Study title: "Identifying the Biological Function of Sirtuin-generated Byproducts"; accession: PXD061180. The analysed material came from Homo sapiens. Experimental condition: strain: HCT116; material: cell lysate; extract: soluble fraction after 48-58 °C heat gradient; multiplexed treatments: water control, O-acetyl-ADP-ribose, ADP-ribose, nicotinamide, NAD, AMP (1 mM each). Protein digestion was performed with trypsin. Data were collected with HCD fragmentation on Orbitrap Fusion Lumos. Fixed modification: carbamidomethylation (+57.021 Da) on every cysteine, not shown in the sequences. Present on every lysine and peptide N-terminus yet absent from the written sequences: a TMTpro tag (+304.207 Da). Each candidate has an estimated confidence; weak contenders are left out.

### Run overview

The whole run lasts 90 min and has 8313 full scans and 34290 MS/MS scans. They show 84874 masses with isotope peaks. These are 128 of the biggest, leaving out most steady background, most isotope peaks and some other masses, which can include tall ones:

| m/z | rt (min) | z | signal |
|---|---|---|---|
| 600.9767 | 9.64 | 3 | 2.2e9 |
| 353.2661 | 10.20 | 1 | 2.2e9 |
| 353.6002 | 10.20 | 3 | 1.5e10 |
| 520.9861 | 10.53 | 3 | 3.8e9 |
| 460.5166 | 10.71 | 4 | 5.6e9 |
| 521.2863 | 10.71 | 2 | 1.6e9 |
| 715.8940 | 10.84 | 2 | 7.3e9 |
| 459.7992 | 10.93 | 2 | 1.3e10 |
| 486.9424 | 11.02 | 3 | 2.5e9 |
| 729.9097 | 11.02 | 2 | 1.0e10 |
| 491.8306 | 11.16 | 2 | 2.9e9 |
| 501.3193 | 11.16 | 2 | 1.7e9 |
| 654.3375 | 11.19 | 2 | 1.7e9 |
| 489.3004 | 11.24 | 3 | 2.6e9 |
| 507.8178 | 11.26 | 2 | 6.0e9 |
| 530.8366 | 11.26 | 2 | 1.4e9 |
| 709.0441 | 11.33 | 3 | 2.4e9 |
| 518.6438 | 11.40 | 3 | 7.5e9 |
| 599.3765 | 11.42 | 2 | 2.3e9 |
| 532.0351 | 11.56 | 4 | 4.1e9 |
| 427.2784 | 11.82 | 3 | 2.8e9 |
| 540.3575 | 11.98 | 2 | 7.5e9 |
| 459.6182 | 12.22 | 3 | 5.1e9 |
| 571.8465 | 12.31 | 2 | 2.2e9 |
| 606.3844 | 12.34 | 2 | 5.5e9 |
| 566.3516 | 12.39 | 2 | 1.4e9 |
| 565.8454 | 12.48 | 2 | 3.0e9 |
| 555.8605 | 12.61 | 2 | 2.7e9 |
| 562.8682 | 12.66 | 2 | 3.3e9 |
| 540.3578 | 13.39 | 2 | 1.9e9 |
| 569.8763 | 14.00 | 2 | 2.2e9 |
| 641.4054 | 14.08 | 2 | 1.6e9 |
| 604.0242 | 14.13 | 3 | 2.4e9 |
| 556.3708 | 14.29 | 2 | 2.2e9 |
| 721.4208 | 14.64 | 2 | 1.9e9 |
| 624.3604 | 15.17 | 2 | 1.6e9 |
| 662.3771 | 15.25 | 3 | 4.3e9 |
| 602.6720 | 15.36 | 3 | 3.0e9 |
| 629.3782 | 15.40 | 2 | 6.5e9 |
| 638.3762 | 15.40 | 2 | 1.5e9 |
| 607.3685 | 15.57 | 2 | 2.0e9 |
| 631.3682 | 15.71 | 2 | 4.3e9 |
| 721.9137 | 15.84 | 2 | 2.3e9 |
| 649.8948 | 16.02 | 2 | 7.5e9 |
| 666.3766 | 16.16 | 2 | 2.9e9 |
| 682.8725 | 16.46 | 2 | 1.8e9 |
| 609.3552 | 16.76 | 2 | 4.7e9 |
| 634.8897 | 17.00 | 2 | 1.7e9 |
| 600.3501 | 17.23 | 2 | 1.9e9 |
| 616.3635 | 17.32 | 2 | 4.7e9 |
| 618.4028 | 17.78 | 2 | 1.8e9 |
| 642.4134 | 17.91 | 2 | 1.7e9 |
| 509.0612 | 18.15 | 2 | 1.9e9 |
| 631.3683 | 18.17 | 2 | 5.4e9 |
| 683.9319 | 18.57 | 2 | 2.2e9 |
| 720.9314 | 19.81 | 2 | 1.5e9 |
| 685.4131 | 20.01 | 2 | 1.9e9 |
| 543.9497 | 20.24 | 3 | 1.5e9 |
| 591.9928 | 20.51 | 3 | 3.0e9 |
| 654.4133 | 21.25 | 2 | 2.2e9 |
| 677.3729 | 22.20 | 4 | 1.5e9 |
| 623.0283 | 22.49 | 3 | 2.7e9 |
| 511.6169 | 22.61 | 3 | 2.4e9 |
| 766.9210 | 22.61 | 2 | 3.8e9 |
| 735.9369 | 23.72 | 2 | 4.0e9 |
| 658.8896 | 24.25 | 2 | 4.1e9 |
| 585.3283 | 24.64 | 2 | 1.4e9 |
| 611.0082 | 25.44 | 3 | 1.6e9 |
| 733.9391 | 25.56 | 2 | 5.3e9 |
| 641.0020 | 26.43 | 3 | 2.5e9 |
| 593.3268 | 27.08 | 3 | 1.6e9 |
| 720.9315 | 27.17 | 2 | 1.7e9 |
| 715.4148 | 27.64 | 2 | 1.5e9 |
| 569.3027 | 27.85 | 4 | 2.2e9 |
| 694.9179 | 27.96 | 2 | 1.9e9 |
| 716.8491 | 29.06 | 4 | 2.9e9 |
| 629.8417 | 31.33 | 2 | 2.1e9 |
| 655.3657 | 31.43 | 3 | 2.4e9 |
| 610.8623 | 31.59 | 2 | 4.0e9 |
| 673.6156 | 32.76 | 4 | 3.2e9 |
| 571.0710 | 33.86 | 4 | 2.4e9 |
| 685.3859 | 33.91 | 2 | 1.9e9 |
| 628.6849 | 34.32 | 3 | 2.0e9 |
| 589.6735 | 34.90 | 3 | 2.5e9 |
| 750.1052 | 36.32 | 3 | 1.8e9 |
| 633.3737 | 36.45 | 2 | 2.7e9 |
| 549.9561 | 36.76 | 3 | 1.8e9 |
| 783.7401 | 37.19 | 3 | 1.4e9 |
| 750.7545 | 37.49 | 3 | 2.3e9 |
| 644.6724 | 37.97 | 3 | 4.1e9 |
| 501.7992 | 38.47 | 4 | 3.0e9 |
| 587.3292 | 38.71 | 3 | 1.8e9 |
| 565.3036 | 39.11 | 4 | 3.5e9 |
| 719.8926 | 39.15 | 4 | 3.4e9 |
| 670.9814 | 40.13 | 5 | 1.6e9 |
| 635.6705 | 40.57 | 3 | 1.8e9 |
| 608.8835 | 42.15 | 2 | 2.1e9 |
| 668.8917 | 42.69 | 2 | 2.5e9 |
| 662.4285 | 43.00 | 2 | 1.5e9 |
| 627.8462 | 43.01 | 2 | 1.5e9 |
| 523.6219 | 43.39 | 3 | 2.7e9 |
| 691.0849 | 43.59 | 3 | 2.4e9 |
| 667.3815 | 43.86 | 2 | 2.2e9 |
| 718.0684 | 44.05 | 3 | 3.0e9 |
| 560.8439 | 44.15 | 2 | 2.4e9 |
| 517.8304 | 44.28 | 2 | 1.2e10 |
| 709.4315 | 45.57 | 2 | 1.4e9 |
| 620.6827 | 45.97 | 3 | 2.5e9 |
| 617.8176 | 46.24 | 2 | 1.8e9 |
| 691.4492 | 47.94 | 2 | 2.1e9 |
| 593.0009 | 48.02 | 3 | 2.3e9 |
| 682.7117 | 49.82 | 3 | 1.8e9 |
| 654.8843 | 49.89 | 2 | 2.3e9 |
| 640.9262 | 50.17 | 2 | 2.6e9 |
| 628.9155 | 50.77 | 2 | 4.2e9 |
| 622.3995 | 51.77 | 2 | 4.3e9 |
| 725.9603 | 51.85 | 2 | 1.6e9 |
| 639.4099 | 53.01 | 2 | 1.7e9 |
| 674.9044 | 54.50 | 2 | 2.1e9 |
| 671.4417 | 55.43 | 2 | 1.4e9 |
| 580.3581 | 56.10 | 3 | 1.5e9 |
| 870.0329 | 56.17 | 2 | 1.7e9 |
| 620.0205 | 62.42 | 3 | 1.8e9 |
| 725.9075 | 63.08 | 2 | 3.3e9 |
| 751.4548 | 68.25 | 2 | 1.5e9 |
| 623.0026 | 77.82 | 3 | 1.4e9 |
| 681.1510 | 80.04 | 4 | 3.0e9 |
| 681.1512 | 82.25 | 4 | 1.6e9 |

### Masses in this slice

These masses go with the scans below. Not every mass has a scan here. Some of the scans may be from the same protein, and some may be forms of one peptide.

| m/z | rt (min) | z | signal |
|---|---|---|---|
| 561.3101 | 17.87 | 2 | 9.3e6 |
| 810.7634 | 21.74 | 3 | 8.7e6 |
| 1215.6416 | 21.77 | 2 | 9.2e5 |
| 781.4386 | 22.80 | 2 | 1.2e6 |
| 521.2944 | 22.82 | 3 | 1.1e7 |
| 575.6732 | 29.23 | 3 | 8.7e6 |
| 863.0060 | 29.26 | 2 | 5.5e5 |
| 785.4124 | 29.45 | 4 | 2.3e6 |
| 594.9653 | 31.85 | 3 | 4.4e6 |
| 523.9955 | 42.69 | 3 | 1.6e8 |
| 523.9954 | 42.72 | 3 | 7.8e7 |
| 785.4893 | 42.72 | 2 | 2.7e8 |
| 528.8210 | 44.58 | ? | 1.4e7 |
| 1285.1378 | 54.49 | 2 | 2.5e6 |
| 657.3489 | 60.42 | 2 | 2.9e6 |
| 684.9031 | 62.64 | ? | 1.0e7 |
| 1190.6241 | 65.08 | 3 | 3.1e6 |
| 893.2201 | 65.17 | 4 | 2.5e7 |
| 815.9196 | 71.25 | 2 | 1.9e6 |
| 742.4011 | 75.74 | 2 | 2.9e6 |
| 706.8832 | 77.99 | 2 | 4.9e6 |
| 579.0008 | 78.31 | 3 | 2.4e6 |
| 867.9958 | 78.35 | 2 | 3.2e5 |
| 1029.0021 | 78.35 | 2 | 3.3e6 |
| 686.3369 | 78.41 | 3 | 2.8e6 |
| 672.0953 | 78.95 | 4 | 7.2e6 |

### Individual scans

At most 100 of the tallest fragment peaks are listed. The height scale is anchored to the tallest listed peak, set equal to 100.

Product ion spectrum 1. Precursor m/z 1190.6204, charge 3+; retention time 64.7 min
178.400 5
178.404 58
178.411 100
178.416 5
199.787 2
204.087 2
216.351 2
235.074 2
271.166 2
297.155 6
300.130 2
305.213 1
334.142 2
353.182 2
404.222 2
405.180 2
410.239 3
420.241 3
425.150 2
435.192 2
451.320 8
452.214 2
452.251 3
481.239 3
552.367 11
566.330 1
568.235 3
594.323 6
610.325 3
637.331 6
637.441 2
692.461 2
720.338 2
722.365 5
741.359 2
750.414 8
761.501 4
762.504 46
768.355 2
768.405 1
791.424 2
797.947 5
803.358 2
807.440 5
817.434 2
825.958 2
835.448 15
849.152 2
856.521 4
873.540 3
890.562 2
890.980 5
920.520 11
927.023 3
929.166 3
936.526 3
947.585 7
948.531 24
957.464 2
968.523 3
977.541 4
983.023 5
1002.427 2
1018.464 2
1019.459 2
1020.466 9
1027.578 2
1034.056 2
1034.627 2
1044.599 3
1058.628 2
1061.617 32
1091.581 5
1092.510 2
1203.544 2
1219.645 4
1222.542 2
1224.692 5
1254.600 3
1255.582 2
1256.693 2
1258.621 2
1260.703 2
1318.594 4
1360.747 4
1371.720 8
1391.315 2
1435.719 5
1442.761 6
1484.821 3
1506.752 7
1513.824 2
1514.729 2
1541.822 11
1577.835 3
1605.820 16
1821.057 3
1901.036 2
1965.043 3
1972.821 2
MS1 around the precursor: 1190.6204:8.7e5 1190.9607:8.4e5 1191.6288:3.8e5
Candidates, best first: {"M[+15.9949]GQLGLGNQTDAVPSPAQIM[+15.9949]YNGQPITK": "99%"}
Source protein: Protein RCC2 (RCC2, Q9P258)
Ions assigned: int. PAQ (297.16) | int. GNQ (300.13) | intact tag (305.21) | int. PSPA (353.18) | int. PAQI (410.24) | int. M[+15.9949]YN (425.15) | y1 (451.32) | b1 (452.25) | int. PSPAQ (481.24) | y2 (552.37) | int. PSPAQI (594.32) | b3 (637.33) | int. PAQIM[+15.9949]Y (720.34) | b4 (750.41) | y4 (762.50) | b5 (807.44) | b6-CH4SO (856.52) | y5-NH3 (873.54) | y5 (890.56) | y13++ (890.98) | b6 (920.52) | y6 (947.59) | b7 (977.54) | y15++ (983.02) | b8-CH4SO (1027.58) | y7-NH3 (1044.60) | y7 (1061.62) | b8 (1091.58) | b9 (1219.65) | y8 (1224.69) | b10-CH4SO (1256.69) | y9 (1371.72) | b11 (1435.72) | b12-CH4SO (1442.76) | y10 (1484.82) | b12 (1506.75) | b13-CH4SO (1541.82) | a13 (1577.84) | b13 (1605.82) | y15-CH4SO (1901.04) | y15 (1965.04)

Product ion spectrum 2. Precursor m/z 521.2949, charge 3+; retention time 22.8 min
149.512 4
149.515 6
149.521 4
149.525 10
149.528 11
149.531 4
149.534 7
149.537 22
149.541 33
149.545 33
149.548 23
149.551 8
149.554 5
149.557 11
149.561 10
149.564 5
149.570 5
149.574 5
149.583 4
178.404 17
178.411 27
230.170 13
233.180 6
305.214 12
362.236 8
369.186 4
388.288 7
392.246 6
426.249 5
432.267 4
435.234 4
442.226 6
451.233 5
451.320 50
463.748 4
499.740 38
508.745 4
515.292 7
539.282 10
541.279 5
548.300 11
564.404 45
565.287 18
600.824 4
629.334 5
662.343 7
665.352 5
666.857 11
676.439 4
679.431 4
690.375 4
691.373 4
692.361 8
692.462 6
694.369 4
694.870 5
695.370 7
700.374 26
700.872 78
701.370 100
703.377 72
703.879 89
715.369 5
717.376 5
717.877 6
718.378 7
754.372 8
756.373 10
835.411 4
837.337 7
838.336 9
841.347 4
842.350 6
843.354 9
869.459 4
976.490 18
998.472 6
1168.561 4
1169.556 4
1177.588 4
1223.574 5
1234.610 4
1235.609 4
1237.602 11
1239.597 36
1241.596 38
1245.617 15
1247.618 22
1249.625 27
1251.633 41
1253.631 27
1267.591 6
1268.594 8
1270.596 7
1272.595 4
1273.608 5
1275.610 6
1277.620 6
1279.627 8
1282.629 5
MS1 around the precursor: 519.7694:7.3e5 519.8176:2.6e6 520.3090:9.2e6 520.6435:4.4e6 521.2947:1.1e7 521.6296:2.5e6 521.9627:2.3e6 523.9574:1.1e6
Candidates, best first: {"SDAEQYLK": "90%"}
Source protein: Exocyst complex component 5 (EXOC5, O00471)
Ions assigned: intact tag (305.21) | b1 (392.25) | y1 (451.32) | precursor-H2O+++ (515.29) | y2 (564.40) | b5 (835.41) | b6 (998.47)

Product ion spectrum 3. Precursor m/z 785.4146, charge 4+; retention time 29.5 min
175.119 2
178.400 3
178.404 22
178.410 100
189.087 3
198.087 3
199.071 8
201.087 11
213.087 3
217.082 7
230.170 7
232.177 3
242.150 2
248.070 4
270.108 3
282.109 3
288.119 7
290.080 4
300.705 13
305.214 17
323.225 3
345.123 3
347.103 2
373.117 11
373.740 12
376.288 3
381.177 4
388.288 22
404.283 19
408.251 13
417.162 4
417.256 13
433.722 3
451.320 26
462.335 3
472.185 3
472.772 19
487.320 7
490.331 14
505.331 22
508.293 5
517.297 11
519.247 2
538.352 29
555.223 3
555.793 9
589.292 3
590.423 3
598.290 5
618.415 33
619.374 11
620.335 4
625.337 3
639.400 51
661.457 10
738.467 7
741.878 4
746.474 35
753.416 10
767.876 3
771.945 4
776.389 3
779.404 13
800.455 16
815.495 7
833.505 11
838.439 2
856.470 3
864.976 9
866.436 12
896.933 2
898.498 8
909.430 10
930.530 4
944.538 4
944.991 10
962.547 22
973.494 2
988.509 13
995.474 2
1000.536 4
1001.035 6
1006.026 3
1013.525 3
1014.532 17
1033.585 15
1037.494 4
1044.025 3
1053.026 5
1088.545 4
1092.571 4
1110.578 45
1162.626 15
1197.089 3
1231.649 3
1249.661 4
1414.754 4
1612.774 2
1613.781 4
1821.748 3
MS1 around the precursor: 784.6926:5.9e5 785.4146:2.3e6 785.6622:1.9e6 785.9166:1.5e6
Candidates, best first: {"VTLQSEAESCEGKPDCVTSK with an M+1 precursor": "99%"}
Source protein: Isoform 3 of E3 SUMO-protein ligase ZNF451 (ZNF451, Q9Y4E5-4)
Ions assigned: int. TS (189.09) | int. SE-H2O (199.07) | int. EA (201.09) | int. PD (213.09) | int. SE (217.08) | int. LQ (242.15) | int. SC (248.07) | int. SEA-H2O (270.11) | int. SEA (288.12) | int. CE (290.08) | intact tag (305.21) | int. CEG (347.10) | int. PDC (373.12) | a1 (376.29) | b1 (404.28) | int. SEAE (417.16) | y1 (451.32) | int. GK-CO (462.34) | int. PDCV (472.19) | b2-H2O (487.32) | int. GK (490.33) | b2 (505.33) | y2 (538.35) | y7++ (555.79) | a3 (590.42) | b3 (618.42) | int. EGK (619.37) | y3 (639.40) | y4 (738.47) | b4 (746.47) | y8++ (771.95) | int. CEGK (779.40) | y9++ (800.46) | b5-H2O (815.50) | b5 (833.51) | y10-NH3++ (856.47) | y10++ (864.98) | y5 (898.50) | b6-H2O (944.54) | y11++ (944.99) | b6 (962.55) | y12++ (988.51) | b13-NH3++ (1006.03) | y6 (1013.53) | b13++ (1014.53) | b7 (1033.59) | y13-H2O++ (1044.03) | y13++ (1053.03) | y14++ (1088.55) | y7-H2O (1092.57) | y7 (1110.58) | b8 (1162.63) | b9-H2O (1231.65) | b9 (1249.66)

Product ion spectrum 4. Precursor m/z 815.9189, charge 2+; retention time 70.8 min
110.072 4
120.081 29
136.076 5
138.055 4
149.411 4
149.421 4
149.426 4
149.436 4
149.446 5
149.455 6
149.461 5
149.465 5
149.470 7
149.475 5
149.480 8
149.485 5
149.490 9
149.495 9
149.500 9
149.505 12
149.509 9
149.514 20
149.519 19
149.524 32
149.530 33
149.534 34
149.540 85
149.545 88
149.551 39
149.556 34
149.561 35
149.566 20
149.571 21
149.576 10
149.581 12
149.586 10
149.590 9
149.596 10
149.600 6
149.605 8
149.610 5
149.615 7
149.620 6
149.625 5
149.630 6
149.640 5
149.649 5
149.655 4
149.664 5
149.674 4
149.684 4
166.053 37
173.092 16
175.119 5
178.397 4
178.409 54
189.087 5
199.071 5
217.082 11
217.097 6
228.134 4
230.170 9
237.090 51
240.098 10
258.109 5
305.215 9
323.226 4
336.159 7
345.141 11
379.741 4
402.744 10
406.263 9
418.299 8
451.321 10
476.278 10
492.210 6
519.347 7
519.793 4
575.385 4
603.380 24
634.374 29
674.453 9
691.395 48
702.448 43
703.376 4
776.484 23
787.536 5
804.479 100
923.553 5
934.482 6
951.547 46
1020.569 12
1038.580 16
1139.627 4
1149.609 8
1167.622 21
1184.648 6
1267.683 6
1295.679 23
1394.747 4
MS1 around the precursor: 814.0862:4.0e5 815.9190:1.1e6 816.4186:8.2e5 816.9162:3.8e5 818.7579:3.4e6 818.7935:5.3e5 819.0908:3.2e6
Candidates, best first: {"TLDGIFSEQVAM[+15.9949]": "99%"}
Source protein: Protein RCC2 (RCC2, Q9P258)
Ions assigned: imm F (120.08) | y1 (166.05) | y2-CH4SO (173.09) | y2 (237.09) | intact tag (305.22) | y3 (336.16) | int. SEQ (345.14) | b1 (406.26) | int. FSEQ (492.21) | b2 (519.35) | b3 (634.37) | b4 (691.40) | a5 (776.48) | b5 (804.48) | a6 (923.55) | b6 (951.55) | b7-H2O (1020.57) | b7 (1038.58) | a8 (1139.63) | b8-H2O (1149.61) | b8 (1167.62) | a9 (1267.68) | b9 (1295.68) | b10 (1394.75)

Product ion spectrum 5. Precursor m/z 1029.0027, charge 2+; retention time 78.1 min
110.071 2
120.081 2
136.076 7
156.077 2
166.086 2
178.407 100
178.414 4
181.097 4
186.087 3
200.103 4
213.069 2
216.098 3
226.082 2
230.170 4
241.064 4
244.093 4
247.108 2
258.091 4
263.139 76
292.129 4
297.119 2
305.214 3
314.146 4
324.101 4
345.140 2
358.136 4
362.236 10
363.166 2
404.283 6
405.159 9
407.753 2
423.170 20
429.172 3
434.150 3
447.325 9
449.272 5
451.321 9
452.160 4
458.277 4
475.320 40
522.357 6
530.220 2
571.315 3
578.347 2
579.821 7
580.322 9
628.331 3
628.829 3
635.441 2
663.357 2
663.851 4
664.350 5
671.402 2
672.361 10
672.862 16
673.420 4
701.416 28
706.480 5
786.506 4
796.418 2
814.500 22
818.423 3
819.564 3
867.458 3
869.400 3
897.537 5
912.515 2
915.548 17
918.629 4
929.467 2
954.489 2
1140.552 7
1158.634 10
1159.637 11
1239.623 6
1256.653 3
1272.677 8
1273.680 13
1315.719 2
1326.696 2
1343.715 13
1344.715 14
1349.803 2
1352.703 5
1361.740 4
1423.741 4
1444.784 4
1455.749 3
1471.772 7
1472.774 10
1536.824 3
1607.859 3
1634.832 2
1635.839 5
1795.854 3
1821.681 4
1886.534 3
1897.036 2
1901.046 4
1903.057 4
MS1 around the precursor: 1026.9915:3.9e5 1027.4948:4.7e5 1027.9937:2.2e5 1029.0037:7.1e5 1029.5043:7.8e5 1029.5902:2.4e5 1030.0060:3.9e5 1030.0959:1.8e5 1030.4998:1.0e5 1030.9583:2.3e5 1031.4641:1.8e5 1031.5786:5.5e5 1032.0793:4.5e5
Candidates, best first: {"GLPELTNENAQYCPF": "99%"}
Source protein: Glycogen debranching enzyme (AGL, P35573)
Ions assigned: imm F (120.08) | imm Y (136.08) | y1 (166.09) | y2 (263.14) | intact tag (305.21) | int. NAQ (314.15) | int. TNE (345.14) | int. NEN (358.14) | b1 (362.24) | int. AQY (363.17) | y3-H2O (405.16) | y3 (423.17) | int. NENA (429.17) | a2 (447.33) | int. QYC (452.16) | b2 (475.32) | a4 (673.42) | b4 (701.42) | a5 (786.51) | b5 (814.50) | b6-H2O (897.54) | b6 (915.55) | b8 (1158.63) | b8 M+1 (1159.64) | b9 (1272.68) | b9 M+1 (1273.68) | a10 (1315.72) | b10-NH3 (1326.70) | b10 (1343.72) | b10 M+1 (1344.72) | b11 (1471.77) | b11 M+1 (1472.77) | b12 (1634.83)

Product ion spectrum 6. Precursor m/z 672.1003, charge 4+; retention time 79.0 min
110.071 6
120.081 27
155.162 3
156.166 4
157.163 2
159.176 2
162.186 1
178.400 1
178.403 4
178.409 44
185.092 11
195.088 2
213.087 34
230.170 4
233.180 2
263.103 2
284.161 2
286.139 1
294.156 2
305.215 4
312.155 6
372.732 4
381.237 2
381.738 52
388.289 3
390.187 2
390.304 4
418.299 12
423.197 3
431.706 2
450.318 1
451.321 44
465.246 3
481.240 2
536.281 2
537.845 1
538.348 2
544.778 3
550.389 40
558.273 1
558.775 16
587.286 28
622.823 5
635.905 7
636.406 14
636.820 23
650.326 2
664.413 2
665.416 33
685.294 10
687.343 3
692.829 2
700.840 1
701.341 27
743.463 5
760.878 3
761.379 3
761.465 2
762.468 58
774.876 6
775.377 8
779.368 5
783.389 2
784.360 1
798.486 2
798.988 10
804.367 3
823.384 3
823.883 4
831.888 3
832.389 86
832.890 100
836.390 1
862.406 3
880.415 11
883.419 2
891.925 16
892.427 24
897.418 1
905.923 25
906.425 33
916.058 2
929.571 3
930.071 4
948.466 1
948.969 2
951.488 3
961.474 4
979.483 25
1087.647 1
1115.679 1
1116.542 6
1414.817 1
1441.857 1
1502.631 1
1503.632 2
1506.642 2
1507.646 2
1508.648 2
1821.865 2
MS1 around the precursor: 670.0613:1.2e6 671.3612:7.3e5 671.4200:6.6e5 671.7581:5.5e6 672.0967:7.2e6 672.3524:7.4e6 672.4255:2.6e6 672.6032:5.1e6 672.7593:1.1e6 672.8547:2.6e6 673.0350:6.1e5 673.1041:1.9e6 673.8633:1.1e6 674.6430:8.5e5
Candidates, best first: {"CANETVHGVEFDFIPDVK": "99%"}
Source protein: Phosphoserine aminotransferase (PSAT1, Q9Y617)
Ions assigned: imm H (110.07) | imm F (120.08) | int. PD-CO (185.09) | int. HG (195.09) | int. PD (213.09) | int. FD (263.10) | int. GVE (286.14) | int. VHG (294.16) | intact tag (305.22) | int. PDV (312.16) | y4-H2O++ (372.73) | y4++ (381.74) | int. HGVE (423.20) | y1 (451.32) | b1 (465.25) | b2 (536.28) | y2 (550.39) | b7++ (558.78) | b8++ (587.29) | b9++ (636.82) | b3 (650.33) | y3 (665.42) | b10-NH3++ (692.83) | b10++ (701.34) | y4 (762.47) | b11++ (774.88) | b11++ M+1 (775.38) | b4 (779.37) | b12-H2O++ (823.38) | b12-NH3++ (823.88) | b12++ (832.39) | b12++ M+1 (832.89) | b5-H2O (862.41) | b5 (880.42) | b13-NH3++ (897.42) | b13++ (905.92) | b13++ M+1 (906.43) | a6 (951.49) | b6-H2O (961.47) | b6 (979.48) | b7 (1116.54)

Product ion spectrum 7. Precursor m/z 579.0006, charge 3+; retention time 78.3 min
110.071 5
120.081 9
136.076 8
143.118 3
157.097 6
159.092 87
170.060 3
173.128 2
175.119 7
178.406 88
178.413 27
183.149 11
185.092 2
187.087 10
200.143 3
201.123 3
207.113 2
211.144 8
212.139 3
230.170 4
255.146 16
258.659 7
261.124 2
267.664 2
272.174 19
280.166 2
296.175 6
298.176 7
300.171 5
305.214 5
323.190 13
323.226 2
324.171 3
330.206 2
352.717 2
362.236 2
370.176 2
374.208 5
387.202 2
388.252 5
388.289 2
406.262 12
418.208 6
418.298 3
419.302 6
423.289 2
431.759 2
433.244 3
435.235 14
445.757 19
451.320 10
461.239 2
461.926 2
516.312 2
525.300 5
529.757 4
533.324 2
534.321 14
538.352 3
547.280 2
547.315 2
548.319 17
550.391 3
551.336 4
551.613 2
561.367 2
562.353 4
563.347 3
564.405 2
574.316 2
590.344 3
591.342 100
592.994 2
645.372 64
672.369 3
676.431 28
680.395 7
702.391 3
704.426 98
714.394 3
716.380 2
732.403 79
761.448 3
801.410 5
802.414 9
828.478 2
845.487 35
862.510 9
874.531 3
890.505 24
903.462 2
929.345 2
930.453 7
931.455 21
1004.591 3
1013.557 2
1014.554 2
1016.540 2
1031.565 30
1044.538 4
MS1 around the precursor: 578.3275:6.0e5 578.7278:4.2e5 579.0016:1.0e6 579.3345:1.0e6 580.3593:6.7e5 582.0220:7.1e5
Candidates, best first: {"TQGIWLSPLYPR": "99%"}
Source protein: Tyrosyl-DNA phosphodiesterase 1 (TDP1, Q9NUW8)
Ions assigned: imm Y (136.08) | int. SP-CO (157.10) | imm W (159.09) | int. LS-CO (173.13) | y1 (175.12) | int. PL-CO (183.15) | int. SP (185.09) | int. LS (201.12) | int. PL (211.14) | y2-NH3 (255.15) | int. YP (261.12) | y2 (272.17) | int. LSP-H2O (280.17) | int. LSP (298.18) | int. IW (300.17) | intact tag (305.21) | y5++ (323.19) | int. PLY (374.21) | int. WLS (387.20) | b1 (406.26) | y3-NH3 (418.21) | y3 (435.24) | int. SPLY (461.24) | b2-H2O (516.31) | b2 (534.32) | y4 (548.32) | a3 (563.35) | b3-NH3 (574.32) | b3 (591.34) | y5 (645.37) | a4 (676.43) | b4 (704.43) | y6-H2O (714.39) | y6 (732.40) | y7 (845.49) | a5 (862.51) | b5 (890.51) | y8-H2O (1013.56) | y8 (1031.57)

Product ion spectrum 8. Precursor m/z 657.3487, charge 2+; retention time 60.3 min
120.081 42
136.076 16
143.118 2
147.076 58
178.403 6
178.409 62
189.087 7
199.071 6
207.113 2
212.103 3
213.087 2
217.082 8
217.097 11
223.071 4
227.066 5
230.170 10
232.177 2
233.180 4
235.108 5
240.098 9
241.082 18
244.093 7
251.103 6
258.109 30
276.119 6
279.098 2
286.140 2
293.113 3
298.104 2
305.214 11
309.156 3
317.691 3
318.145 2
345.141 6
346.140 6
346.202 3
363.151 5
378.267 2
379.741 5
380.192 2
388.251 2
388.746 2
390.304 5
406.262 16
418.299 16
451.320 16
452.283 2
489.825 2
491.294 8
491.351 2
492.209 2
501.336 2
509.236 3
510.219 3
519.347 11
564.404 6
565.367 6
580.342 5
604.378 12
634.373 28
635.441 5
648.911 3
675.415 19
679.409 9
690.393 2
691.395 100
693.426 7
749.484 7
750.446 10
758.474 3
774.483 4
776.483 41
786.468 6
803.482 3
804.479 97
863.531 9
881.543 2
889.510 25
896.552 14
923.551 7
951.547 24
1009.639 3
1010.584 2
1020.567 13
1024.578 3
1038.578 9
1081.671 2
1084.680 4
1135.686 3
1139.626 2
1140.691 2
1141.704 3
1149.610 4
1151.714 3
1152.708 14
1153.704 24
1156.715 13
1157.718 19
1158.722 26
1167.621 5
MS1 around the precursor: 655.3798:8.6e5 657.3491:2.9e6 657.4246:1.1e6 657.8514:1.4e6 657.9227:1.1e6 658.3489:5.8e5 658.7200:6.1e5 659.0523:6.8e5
Compared with scan 4, the neutral mass is about 317.14 Da lighter. The peaks in common include that scan's b1, b2, b3, b4, b5, b6, b7 and b8.
Candidates, best first: {"TLDGIFSEQ": "99%"}
Source protein: Protein RCC2 (RCC2, Q9P258)
Ions assigned: imm F (120.08) | y1 (147.08) | int. SE-CO (189.09) | int. SE-H2O (199.07) | int. FS-CO (207.11) | int. SE (217.08) | int. FS-H2O (217.10) | int. FS (235.11) | y2-H2O (258.11) | y2 (276.12) | int. LDG (286.14) | intact tag (305.21) | y3-H2O (345.14) | y3 (363.15) | a1 (378.27) | b1 (406.26) | a2 (491.35) | y4-H2O (492.21) | b2-H2O (501.34) | y4 (510.22) | b2 (519.35) | b3 (634.37) | b4 (691.40) | a5 (776.48) | b5-H2O (786.47) | b5 (804.48) | a6 (923.55) | b6 (951.55) | a7 (1010.58) | b7-H2O (1020.57) | b7 (1038.58) | a8 (1139.63) | b8-H2O (1149.61) | b8 (1167.62)

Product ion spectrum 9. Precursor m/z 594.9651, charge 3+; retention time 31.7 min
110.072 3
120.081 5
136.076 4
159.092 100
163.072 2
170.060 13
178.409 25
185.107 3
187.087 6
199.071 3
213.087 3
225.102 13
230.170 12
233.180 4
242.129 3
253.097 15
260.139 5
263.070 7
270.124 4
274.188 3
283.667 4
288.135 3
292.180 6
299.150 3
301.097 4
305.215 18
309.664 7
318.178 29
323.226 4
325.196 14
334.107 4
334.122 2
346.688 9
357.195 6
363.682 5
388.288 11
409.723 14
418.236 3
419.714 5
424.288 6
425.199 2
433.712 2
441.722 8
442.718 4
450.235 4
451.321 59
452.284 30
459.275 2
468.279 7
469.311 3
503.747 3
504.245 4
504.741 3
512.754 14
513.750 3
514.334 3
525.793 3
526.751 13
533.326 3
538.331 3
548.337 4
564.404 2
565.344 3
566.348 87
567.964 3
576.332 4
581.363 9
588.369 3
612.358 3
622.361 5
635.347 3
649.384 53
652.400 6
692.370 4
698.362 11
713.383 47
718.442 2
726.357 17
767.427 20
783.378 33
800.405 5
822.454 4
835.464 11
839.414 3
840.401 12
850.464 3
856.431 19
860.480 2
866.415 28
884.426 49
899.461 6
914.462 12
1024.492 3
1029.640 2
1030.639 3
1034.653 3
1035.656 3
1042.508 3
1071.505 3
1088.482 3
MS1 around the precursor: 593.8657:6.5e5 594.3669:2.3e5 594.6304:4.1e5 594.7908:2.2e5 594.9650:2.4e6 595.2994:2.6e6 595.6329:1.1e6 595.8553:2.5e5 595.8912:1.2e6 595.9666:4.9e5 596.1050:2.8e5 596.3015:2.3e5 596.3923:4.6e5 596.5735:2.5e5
Candidates, best first: {"FNCGTWM[+15.9949]DK": "99%"}
Source protein: Glycogen debranching enzyme (AGL, P35573)
Ions assigned: imm F (120.08) | imm W (159.09) | int. TW-CO (260.14) | int. M[+15.9949]D (263.07) | int. TW-H2O (270.12) | int. TW (288.14) | intact tag (305.22) | y3-CH4SO++ (325.20) | int. WM[+15.9949] (334.12) | y3++ (357.20) | y4-CH4SO++ (418.24) | a1 (424.29) | y4-NH3++ (441.72) | y4++ (450.24) | y1 (451.32) | b1 (452.28) | a2 (538.33) | y2-H2O (548.34) | y2 (566.35) | y3-CH4SO (649.38) | a3 (698.36) | y3 (713.38) | b3 (726.36) | b4 (783.38) | y4-CH4SO (835.46) | a5 (856.43) | b5-H2O (866.42) | b5 (884.43) | y4 (899.46)

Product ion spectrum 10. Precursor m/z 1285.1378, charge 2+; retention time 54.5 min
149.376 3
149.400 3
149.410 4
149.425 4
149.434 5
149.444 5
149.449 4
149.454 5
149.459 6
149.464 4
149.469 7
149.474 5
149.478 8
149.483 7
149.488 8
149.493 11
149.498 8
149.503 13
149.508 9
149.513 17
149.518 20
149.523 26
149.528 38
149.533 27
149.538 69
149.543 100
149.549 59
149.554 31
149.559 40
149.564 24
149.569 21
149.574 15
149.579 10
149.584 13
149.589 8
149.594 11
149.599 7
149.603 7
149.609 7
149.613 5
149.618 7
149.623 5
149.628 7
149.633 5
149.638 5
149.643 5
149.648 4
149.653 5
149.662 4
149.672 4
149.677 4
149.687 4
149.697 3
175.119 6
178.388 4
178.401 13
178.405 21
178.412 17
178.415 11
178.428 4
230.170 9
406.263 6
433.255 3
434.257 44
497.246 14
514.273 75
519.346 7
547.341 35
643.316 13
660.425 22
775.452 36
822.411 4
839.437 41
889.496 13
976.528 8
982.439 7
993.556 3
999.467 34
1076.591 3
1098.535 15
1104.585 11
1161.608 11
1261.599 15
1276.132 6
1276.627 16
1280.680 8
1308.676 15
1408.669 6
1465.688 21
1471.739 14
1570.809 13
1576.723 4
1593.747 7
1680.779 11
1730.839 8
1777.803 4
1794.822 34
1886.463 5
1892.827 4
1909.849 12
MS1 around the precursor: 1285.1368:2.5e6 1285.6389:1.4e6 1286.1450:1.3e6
Candidates, best first: {"EIIDNSQGFYVCPVEPQNR": "99%"}
Source protein: Phosphoserine aminotransferase (PSAT1, Q9Y617)
Ions assigned: y1 (175.12) | a1 (406.26) | b1 (434.26) | y4-NH3 (497.25) | y4 (514.27) | a2 (519.35) | b2 (547.34) | y5 (643.32) | b3 (660.43) | b4 (775.45) | y7-NH3 (822.41) | y7 (839.44) | b5 (889.50) | b6 (976.53) | y8-NH3 (982.44) | y8 (999.47) | a7 (1076.59) | y9 (1098.54) | b7 (1104.59) | b8 (1161.61) | y10 (1261.60) | precursor-H2O++ (1276.13) | precursor-NH3++ (1276.63) | a9 (1280.68) | b9 (1308.68) | y11 (1408.67) | y12 (1465.69) | b10 (1471.74) | b11 (1570.81) | y13-NH3 (1576.72) | y13 (1593.75) | y14 (1680.78) | b12 (1730.84) | y15-NH3 (1777.80) | y15 (1794.82) | y16-NH3 (1892.83) | y16 (1909.85)

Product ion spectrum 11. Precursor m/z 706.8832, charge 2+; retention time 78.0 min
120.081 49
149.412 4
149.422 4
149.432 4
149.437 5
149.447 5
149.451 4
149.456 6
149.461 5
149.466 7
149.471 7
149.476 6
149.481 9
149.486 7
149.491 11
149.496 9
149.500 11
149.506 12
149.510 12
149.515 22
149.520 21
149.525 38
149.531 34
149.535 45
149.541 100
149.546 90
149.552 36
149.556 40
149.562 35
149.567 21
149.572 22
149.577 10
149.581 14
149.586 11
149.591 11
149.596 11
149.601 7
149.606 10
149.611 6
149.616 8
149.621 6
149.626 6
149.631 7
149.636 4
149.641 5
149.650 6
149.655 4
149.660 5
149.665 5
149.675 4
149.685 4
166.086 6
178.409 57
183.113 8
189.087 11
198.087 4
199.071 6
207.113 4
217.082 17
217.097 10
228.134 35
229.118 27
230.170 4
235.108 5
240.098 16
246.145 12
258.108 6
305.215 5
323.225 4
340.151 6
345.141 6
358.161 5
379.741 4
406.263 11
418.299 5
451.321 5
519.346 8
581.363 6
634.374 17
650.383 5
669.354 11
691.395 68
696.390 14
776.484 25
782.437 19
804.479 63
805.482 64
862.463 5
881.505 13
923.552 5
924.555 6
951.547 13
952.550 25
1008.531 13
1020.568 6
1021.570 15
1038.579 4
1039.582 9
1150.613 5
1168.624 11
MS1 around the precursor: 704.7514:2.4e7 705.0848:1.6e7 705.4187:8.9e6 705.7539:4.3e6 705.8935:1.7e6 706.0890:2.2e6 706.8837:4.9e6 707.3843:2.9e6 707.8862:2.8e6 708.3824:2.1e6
Against scan 8, the neutral mass is about 99.07 Da heavier. Shared peaks include scan 8's b1, b2, b3, b4, b5, b6 and b7. Moved by the same mass: that scan's y1 to 246.15 (y2 here).
Candidates, best first: {"TLDGIFSEQV": "99%"}
Source protein: Protein RCC2 (RCC2, Q9P258)
Ions assigned: imm F (120.08) | y2-H2O (228.13) | y2-NH3 (229.12) | y2 (246.15) | intact tag (305.22) | y3-NH3 (358.16) | b1 (406.26) | b2 (519.35) | b3 (634.37) | b4 (691.40) | a5 (776.48) | b5 (804.48) | b5 M+1 (805.48) | a6 (923.55) | a6 M+1 (924.56) | b6 (951.55) | b7-H2O (1020.57) | b7 (1038.58)

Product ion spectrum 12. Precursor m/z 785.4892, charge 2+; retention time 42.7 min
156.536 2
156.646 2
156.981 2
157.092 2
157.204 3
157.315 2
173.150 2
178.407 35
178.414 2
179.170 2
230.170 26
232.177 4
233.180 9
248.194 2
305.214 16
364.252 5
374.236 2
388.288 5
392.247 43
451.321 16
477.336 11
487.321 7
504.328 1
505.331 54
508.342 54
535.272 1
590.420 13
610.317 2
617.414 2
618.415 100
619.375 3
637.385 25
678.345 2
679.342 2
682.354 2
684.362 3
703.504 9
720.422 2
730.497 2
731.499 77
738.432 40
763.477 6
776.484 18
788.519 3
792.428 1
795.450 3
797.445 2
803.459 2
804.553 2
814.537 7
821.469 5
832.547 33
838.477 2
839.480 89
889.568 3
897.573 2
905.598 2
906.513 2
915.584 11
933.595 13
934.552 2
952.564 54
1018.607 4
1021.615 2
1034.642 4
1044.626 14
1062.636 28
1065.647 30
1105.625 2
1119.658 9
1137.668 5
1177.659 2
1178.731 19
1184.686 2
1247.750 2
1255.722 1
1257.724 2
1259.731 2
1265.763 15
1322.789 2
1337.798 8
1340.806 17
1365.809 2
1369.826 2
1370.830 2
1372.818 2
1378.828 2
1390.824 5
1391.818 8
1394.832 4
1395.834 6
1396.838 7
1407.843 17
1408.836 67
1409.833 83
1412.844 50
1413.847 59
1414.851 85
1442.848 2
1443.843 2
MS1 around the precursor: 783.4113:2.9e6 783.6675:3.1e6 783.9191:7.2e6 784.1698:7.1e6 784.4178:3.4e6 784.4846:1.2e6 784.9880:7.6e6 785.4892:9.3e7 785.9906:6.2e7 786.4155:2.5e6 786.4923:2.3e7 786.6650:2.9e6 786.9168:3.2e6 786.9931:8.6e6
Candidates, best first: {"SLLITTEGK": "99%"}
Source protein: Protein RCC2 (RCC2, Q9P258)
Ions assigned: intact tag (305.21) | a1 (364.25) | b1 (392.25) | y1 (451.32) | a2 (477.34) | b2-H2O (487.32) | b2 (505.33) | y2 (508.34) | a3 (590.42) | b3 (618.42) | y3-H2O (619.38) | y3 (637.39) | a4 (703.50) | y4-H2O (720.42) | b4 (731.50) | y4 (738.43) | precursor-H2O++ (776.48) | a5 (804.55) | b5-H2O (814.54) | y5-H2O (821.47) | b5 (832.55) | y5 (839.48) | a6 (905.60) | b6-H2O (915.58) | b6 (933.60) | y6-H2O (934.55) | y6 (952.56) | a7 (1034.64) | b7-H2O (1044.63) | b7 (1062.64) | y7 (1065.65) | b8 (1119.66) | y8 (1178.73)

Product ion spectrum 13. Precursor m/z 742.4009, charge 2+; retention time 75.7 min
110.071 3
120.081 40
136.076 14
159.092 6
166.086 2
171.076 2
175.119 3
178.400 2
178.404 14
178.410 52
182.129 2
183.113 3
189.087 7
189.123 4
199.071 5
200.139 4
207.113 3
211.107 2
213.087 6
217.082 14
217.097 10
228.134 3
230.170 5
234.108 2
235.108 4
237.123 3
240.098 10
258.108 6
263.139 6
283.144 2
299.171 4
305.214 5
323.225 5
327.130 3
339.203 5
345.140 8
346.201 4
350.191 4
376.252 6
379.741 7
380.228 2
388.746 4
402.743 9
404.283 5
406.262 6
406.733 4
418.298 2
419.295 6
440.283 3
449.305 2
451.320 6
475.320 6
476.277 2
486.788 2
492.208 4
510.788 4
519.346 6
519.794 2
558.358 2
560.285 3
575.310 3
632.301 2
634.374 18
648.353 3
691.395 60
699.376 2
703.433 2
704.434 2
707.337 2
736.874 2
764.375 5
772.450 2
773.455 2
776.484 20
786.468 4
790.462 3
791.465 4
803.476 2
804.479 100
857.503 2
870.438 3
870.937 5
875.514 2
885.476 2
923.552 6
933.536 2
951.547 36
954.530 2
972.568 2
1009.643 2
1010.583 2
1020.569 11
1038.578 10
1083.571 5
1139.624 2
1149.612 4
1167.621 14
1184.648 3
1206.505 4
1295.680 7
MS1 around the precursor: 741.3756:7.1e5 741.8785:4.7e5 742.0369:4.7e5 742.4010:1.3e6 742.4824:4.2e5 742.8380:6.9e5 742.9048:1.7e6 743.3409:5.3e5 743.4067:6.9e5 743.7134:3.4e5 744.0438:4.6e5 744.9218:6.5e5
Against scan 11, this peptide measures about 71.04 Da heavier. Recurring here: scan 11's b1, b2, b3, b4, b5, b6 and b7.
Candidates, best first: {"TLDGIFSEQVA": "99%"}
Source protein: Protein RCC2 (RCC2, Q9P258)
Ions assigned: imm F (120.08) | int. SE-CO (189.09) | y2 (189.12) | int. SE-H2O (199.07) | int. QV-CO (200.14) | int. FS-CO (207.11) | int. SE (217.08) | int. FS-H2O (217.10) | int. QV (228.13) | int. FS (235.11) | int. EQ-H2O (240.10) | int. EQ (258.11) | y3-H2O (299.17) | intact tag (305.21) | int. SEQ-H2O (327.13) | int. SEQ (345.14) | b1 (406.26) | int. FSEQ (492.21) | b2 (519.35) | b3 (634.37) | b4 (691.40) | a5 (776.48) | b5-H2O (786.47) | b5 (804.48) | a6 (923.55) | b6-H2O (933.54) | b6 (951.55) | a7 (1010.58) | b7-H2O (1020.57) | b7 (1038.58) | a8 (1139.62) | b8-H2O (1149.61) | b8 (1167.62) | b9 (1295.68)

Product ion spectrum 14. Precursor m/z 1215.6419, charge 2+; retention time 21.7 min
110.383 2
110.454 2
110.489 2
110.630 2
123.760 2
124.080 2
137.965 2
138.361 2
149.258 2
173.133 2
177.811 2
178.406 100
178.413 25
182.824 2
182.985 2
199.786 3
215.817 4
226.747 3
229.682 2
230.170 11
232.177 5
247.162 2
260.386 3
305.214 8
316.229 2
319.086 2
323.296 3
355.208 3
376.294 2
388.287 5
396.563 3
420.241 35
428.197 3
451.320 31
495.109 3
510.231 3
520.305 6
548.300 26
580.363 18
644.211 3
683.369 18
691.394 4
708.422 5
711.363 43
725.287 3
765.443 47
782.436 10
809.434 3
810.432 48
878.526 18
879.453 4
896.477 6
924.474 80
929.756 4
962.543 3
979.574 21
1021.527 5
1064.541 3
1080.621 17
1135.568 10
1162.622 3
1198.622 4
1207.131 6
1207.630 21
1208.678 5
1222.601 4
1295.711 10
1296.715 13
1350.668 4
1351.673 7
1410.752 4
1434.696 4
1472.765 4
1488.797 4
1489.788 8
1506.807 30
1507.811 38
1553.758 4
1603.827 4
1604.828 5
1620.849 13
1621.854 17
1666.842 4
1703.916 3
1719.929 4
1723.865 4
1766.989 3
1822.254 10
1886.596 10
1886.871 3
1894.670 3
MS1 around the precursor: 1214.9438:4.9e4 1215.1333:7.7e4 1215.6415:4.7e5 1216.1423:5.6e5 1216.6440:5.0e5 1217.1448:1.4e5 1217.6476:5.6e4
Candidates, best first: {"DQYVNPNSQTTLGQEK": "99%"}
Source protein: Brefeldin A-inhibited guanine nucleotide-exchange protein 1 (ARFGEF1, Q9Y6D6)
Ions assigned: intact tag (305.21) | b1 (420.24) | y1 (451.32) | a2 (520.31) | b2 (548.30) | y2 (580.36) | a3 (683.37) | y3-NH3 (691.39) | y3 (708.42) | b3 (711.36) | y4 (765.44) | a4 (782.44) | b4 (810.43) | y5 (878.53) | a5 (896.48) | b5 (924.47) | y6-NH3 (962.54) | y6 (979.57) | b6 (1021.53) | y7 (1080.62) | b7 (1135.57) | precursor-NH3++ (1207.13) | y8 (1208.68) | b8 (1222.60) | y9 (1295.71) | y9 M+1 (1296.72) | b9 (1350.67) | b9 M+1 (1351.67) | y11-H2O (1488.80) | y11-NH3 (1489.79) | y11 (1506.81) | y11 M+1 (1507.81) | y12-NH3 (1603.83) | y12-NH3 M+1 (1604.83) | y12 (1620.85) | y12 M+1 (1621.85) | y13 (1719.93)

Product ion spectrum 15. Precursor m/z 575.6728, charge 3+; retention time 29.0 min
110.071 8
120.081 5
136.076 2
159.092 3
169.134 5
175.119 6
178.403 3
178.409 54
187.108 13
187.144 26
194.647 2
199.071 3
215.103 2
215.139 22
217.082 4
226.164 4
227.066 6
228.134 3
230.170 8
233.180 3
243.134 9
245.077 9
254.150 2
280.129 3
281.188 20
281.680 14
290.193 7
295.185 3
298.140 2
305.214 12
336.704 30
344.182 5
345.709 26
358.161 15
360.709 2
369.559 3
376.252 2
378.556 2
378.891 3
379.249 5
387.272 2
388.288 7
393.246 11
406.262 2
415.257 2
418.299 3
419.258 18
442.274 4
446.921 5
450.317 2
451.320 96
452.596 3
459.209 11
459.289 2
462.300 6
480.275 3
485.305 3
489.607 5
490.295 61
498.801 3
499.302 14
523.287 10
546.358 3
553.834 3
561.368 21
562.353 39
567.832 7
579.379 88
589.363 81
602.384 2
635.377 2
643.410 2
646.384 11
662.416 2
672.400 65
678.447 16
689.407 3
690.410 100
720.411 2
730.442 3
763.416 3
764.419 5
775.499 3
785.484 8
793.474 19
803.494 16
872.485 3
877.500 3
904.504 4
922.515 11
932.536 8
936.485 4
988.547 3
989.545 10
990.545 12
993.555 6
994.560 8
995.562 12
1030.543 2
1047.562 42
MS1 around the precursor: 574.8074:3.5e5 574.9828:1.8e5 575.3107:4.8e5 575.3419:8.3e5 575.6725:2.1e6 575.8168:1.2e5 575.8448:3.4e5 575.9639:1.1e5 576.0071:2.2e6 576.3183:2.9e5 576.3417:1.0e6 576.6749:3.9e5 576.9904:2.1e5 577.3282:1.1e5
Candidates, best first: {"NAVTIEDVQK": "99%"}
Source protein: Phosphoserine aminotransferase (PSAT1, Q9Y617)
Ions assigned: int. DV-CO (187.11) | int. TI-CO (187.14) | int. DV (215.10) | int. TI (215.14) | int. ED-CO (217.08) | y1++ (226.16) | int. ED-H2O (227.07) | int. VQ (228.13) | int. IE (243.13) | int. ED (245.08) | y2-NH3++ (281.68) | y2++ (290.19) | intact tag (305.21) | int. TIE (344.18) | int. IED (358.16) | b1 (419.26) | y1 (451.32) | int. TIED (459.21) | a2 (462.30) | b2 (490.30) | a3 (561.37) | y2-NH3 (562.35) | y2 (579.38) | b3 (589.36) | a4 (662.42) | b4-H2O (672.40) | y3 (678.45) | b4 (690.41) | a5 (775.50) | b5-H2O (785.48) | y4 (793.47) | b5 (803.49) | y5-H2O (904.50) | y5 (922.52) | b6 (932.54) | b7-NH3 (1030.54) | b7 (1047.56)

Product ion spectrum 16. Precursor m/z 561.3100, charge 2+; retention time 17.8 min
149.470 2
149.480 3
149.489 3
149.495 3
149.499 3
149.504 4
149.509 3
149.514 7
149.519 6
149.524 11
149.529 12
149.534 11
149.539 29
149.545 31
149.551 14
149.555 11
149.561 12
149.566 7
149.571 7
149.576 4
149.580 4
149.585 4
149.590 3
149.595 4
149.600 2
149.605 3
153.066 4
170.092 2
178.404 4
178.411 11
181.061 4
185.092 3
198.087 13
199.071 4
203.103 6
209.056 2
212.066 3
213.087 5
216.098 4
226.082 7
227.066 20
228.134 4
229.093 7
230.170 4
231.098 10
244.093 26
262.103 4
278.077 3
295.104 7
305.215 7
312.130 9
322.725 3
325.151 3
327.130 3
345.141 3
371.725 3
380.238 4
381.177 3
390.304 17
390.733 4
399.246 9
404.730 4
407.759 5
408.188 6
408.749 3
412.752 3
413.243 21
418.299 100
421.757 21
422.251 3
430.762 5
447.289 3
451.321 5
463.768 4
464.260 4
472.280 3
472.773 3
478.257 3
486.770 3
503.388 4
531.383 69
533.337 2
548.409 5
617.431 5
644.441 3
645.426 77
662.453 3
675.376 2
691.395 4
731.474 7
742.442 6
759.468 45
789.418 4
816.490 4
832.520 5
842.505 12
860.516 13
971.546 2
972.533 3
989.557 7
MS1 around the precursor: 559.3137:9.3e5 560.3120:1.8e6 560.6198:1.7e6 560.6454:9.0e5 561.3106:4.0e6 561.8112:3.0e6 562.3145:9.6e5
Candidates, best first: {"IINNTEN": "98%"}
Source protein: Phosphoserine aminotransferase (PSAT1, Q9Y617)
Ions assigned: int. NT-H2O (198.09) | int. TE-CO (203.10) | int. TE-H2O (213.09) | int. NT (216.10) | int. IN (228.13) | int. NN (229.09) | int. TE (231.10) | y2-H2O (244.09) | y2 (262.10) | intact tag (305.22) | y3-H2O (345.14) | a1 (390.30) | b1 (418.30) | a2 (503.39) | b2 (531.38) | a3 (617.43) | b3 (645.43) | a4 (731.47) | b4-NH3 (742.44) | b4 (759.47) | a5 (832.52) | b5-H2O (842.51) | b5 (860.52) | b6-H2O (971.55) | b6-NH3 (972.53) | b6 (989.56)

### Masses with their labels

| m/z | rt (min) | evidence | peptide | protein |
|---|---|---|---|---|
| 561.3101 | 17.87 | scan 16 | IINNTEN | PSAT1 |
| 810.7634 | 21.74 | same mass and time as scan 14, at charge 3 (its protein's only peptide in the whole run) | DQYVNPNSQTTLGQEK | ARFGEF1 (rests on one peptide) |
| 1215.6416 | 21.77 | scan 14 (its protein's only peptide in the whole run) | DQYVNPNSQTTLGQEK | ARFGEF1 (rests on one peptide) |
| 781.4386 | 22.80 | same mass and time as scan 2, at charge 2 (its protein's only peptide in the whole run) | SDAEQYLK | EXOC5 (rests on one peptide) |
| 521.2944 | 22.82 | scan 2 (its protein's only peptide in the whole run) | SDAEQYLK | EXOC5 (rests on one peptide) |
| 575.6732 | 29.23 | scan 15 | NAVTIEDVQK | PSAT1 |
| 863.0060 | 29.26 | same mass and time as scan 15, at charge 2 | NAVTIEDVQK | PSAT1 |
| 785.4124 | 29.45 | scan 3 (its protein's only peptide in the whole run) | VTLQSEAESCEGKPDCVTSK with an M+1 precursor | ZNF451 (rests on one peptide) |
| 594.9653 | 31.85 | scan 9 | FNCGTWM[+15.9949]DK | AGL |
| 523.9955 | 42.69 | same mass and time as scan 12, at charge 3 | SLLITTEGK | RCC2 |
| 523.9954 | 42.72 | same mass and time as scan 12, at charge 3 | SLLITTEGK | RCC2 |
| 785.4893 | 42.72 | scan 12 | SLLITTEGK | RCC2 |
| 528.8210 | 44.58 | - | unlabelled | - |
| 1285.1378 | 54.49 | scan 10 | EIIDNSQGFYVCPVEPQNR | PSAT1 |
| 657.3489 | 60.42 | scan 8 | TLDGIFSEQ | RCC2 |
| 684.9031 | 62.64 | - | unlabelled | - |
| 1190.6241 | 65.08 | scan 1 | M[+15.9949]GQLGLGNQTDAVPSPAQIM[+15.9949]YNGQPITK | RCC2 |
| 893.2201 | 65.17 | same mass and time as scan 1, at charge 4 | M[+15.9949]GQLGLGNQTDAVPSPAQIM[+15.9949]YNGQPITK | RCC2 |
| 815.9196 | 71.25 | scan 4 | TLDGIFSEQVAM[+15.9949] | RCC2 |
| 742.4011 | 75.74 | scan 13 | TLDGIFSEQVA | RCC2 |
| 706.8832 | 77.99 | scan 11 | TLDGIFSEQV | RCC2 |
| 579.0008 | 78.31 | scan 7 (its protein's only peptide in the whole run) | TQGIWLSPLYPR | TDP1 (rests on one peptide) |
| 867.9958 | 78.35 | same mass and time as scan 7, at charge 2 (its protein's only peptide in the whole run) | TQGIWLSPLYPR | TDP1 (rests on one peptide) |
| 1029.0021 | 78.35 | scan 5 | GLPELTNENAQYCPF | AGL |
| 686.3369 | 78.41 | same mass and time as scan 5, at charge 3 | GLPELTNENAQYCPF | AGL |
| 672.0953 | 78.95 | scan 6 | CANETVHGVEFDFIPDVK | PSAT1 |

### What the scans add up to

- Scans 1, 4, 8, 11, 12 and 13: 6 peptides of Protein RCC2 (RCC2, Q9P258). These scans cover residues 162-170, 231-258 and 480-491 of its 522 residues.
- Scans 5 and 9: 2 peptides of Glycogen debranching enzyme (AGL, P35573). These scans cover residues 1254-1262 and 1499-1513 of its 1532 residues.
- Scans 6, 10, 15 and 16: 4 peptides of Phosphoserine aminotransferase (PSAT1, Q9Y617). These scans cover residues 52-58, 152-169, 280-298 and 347-356 of its 370 residues.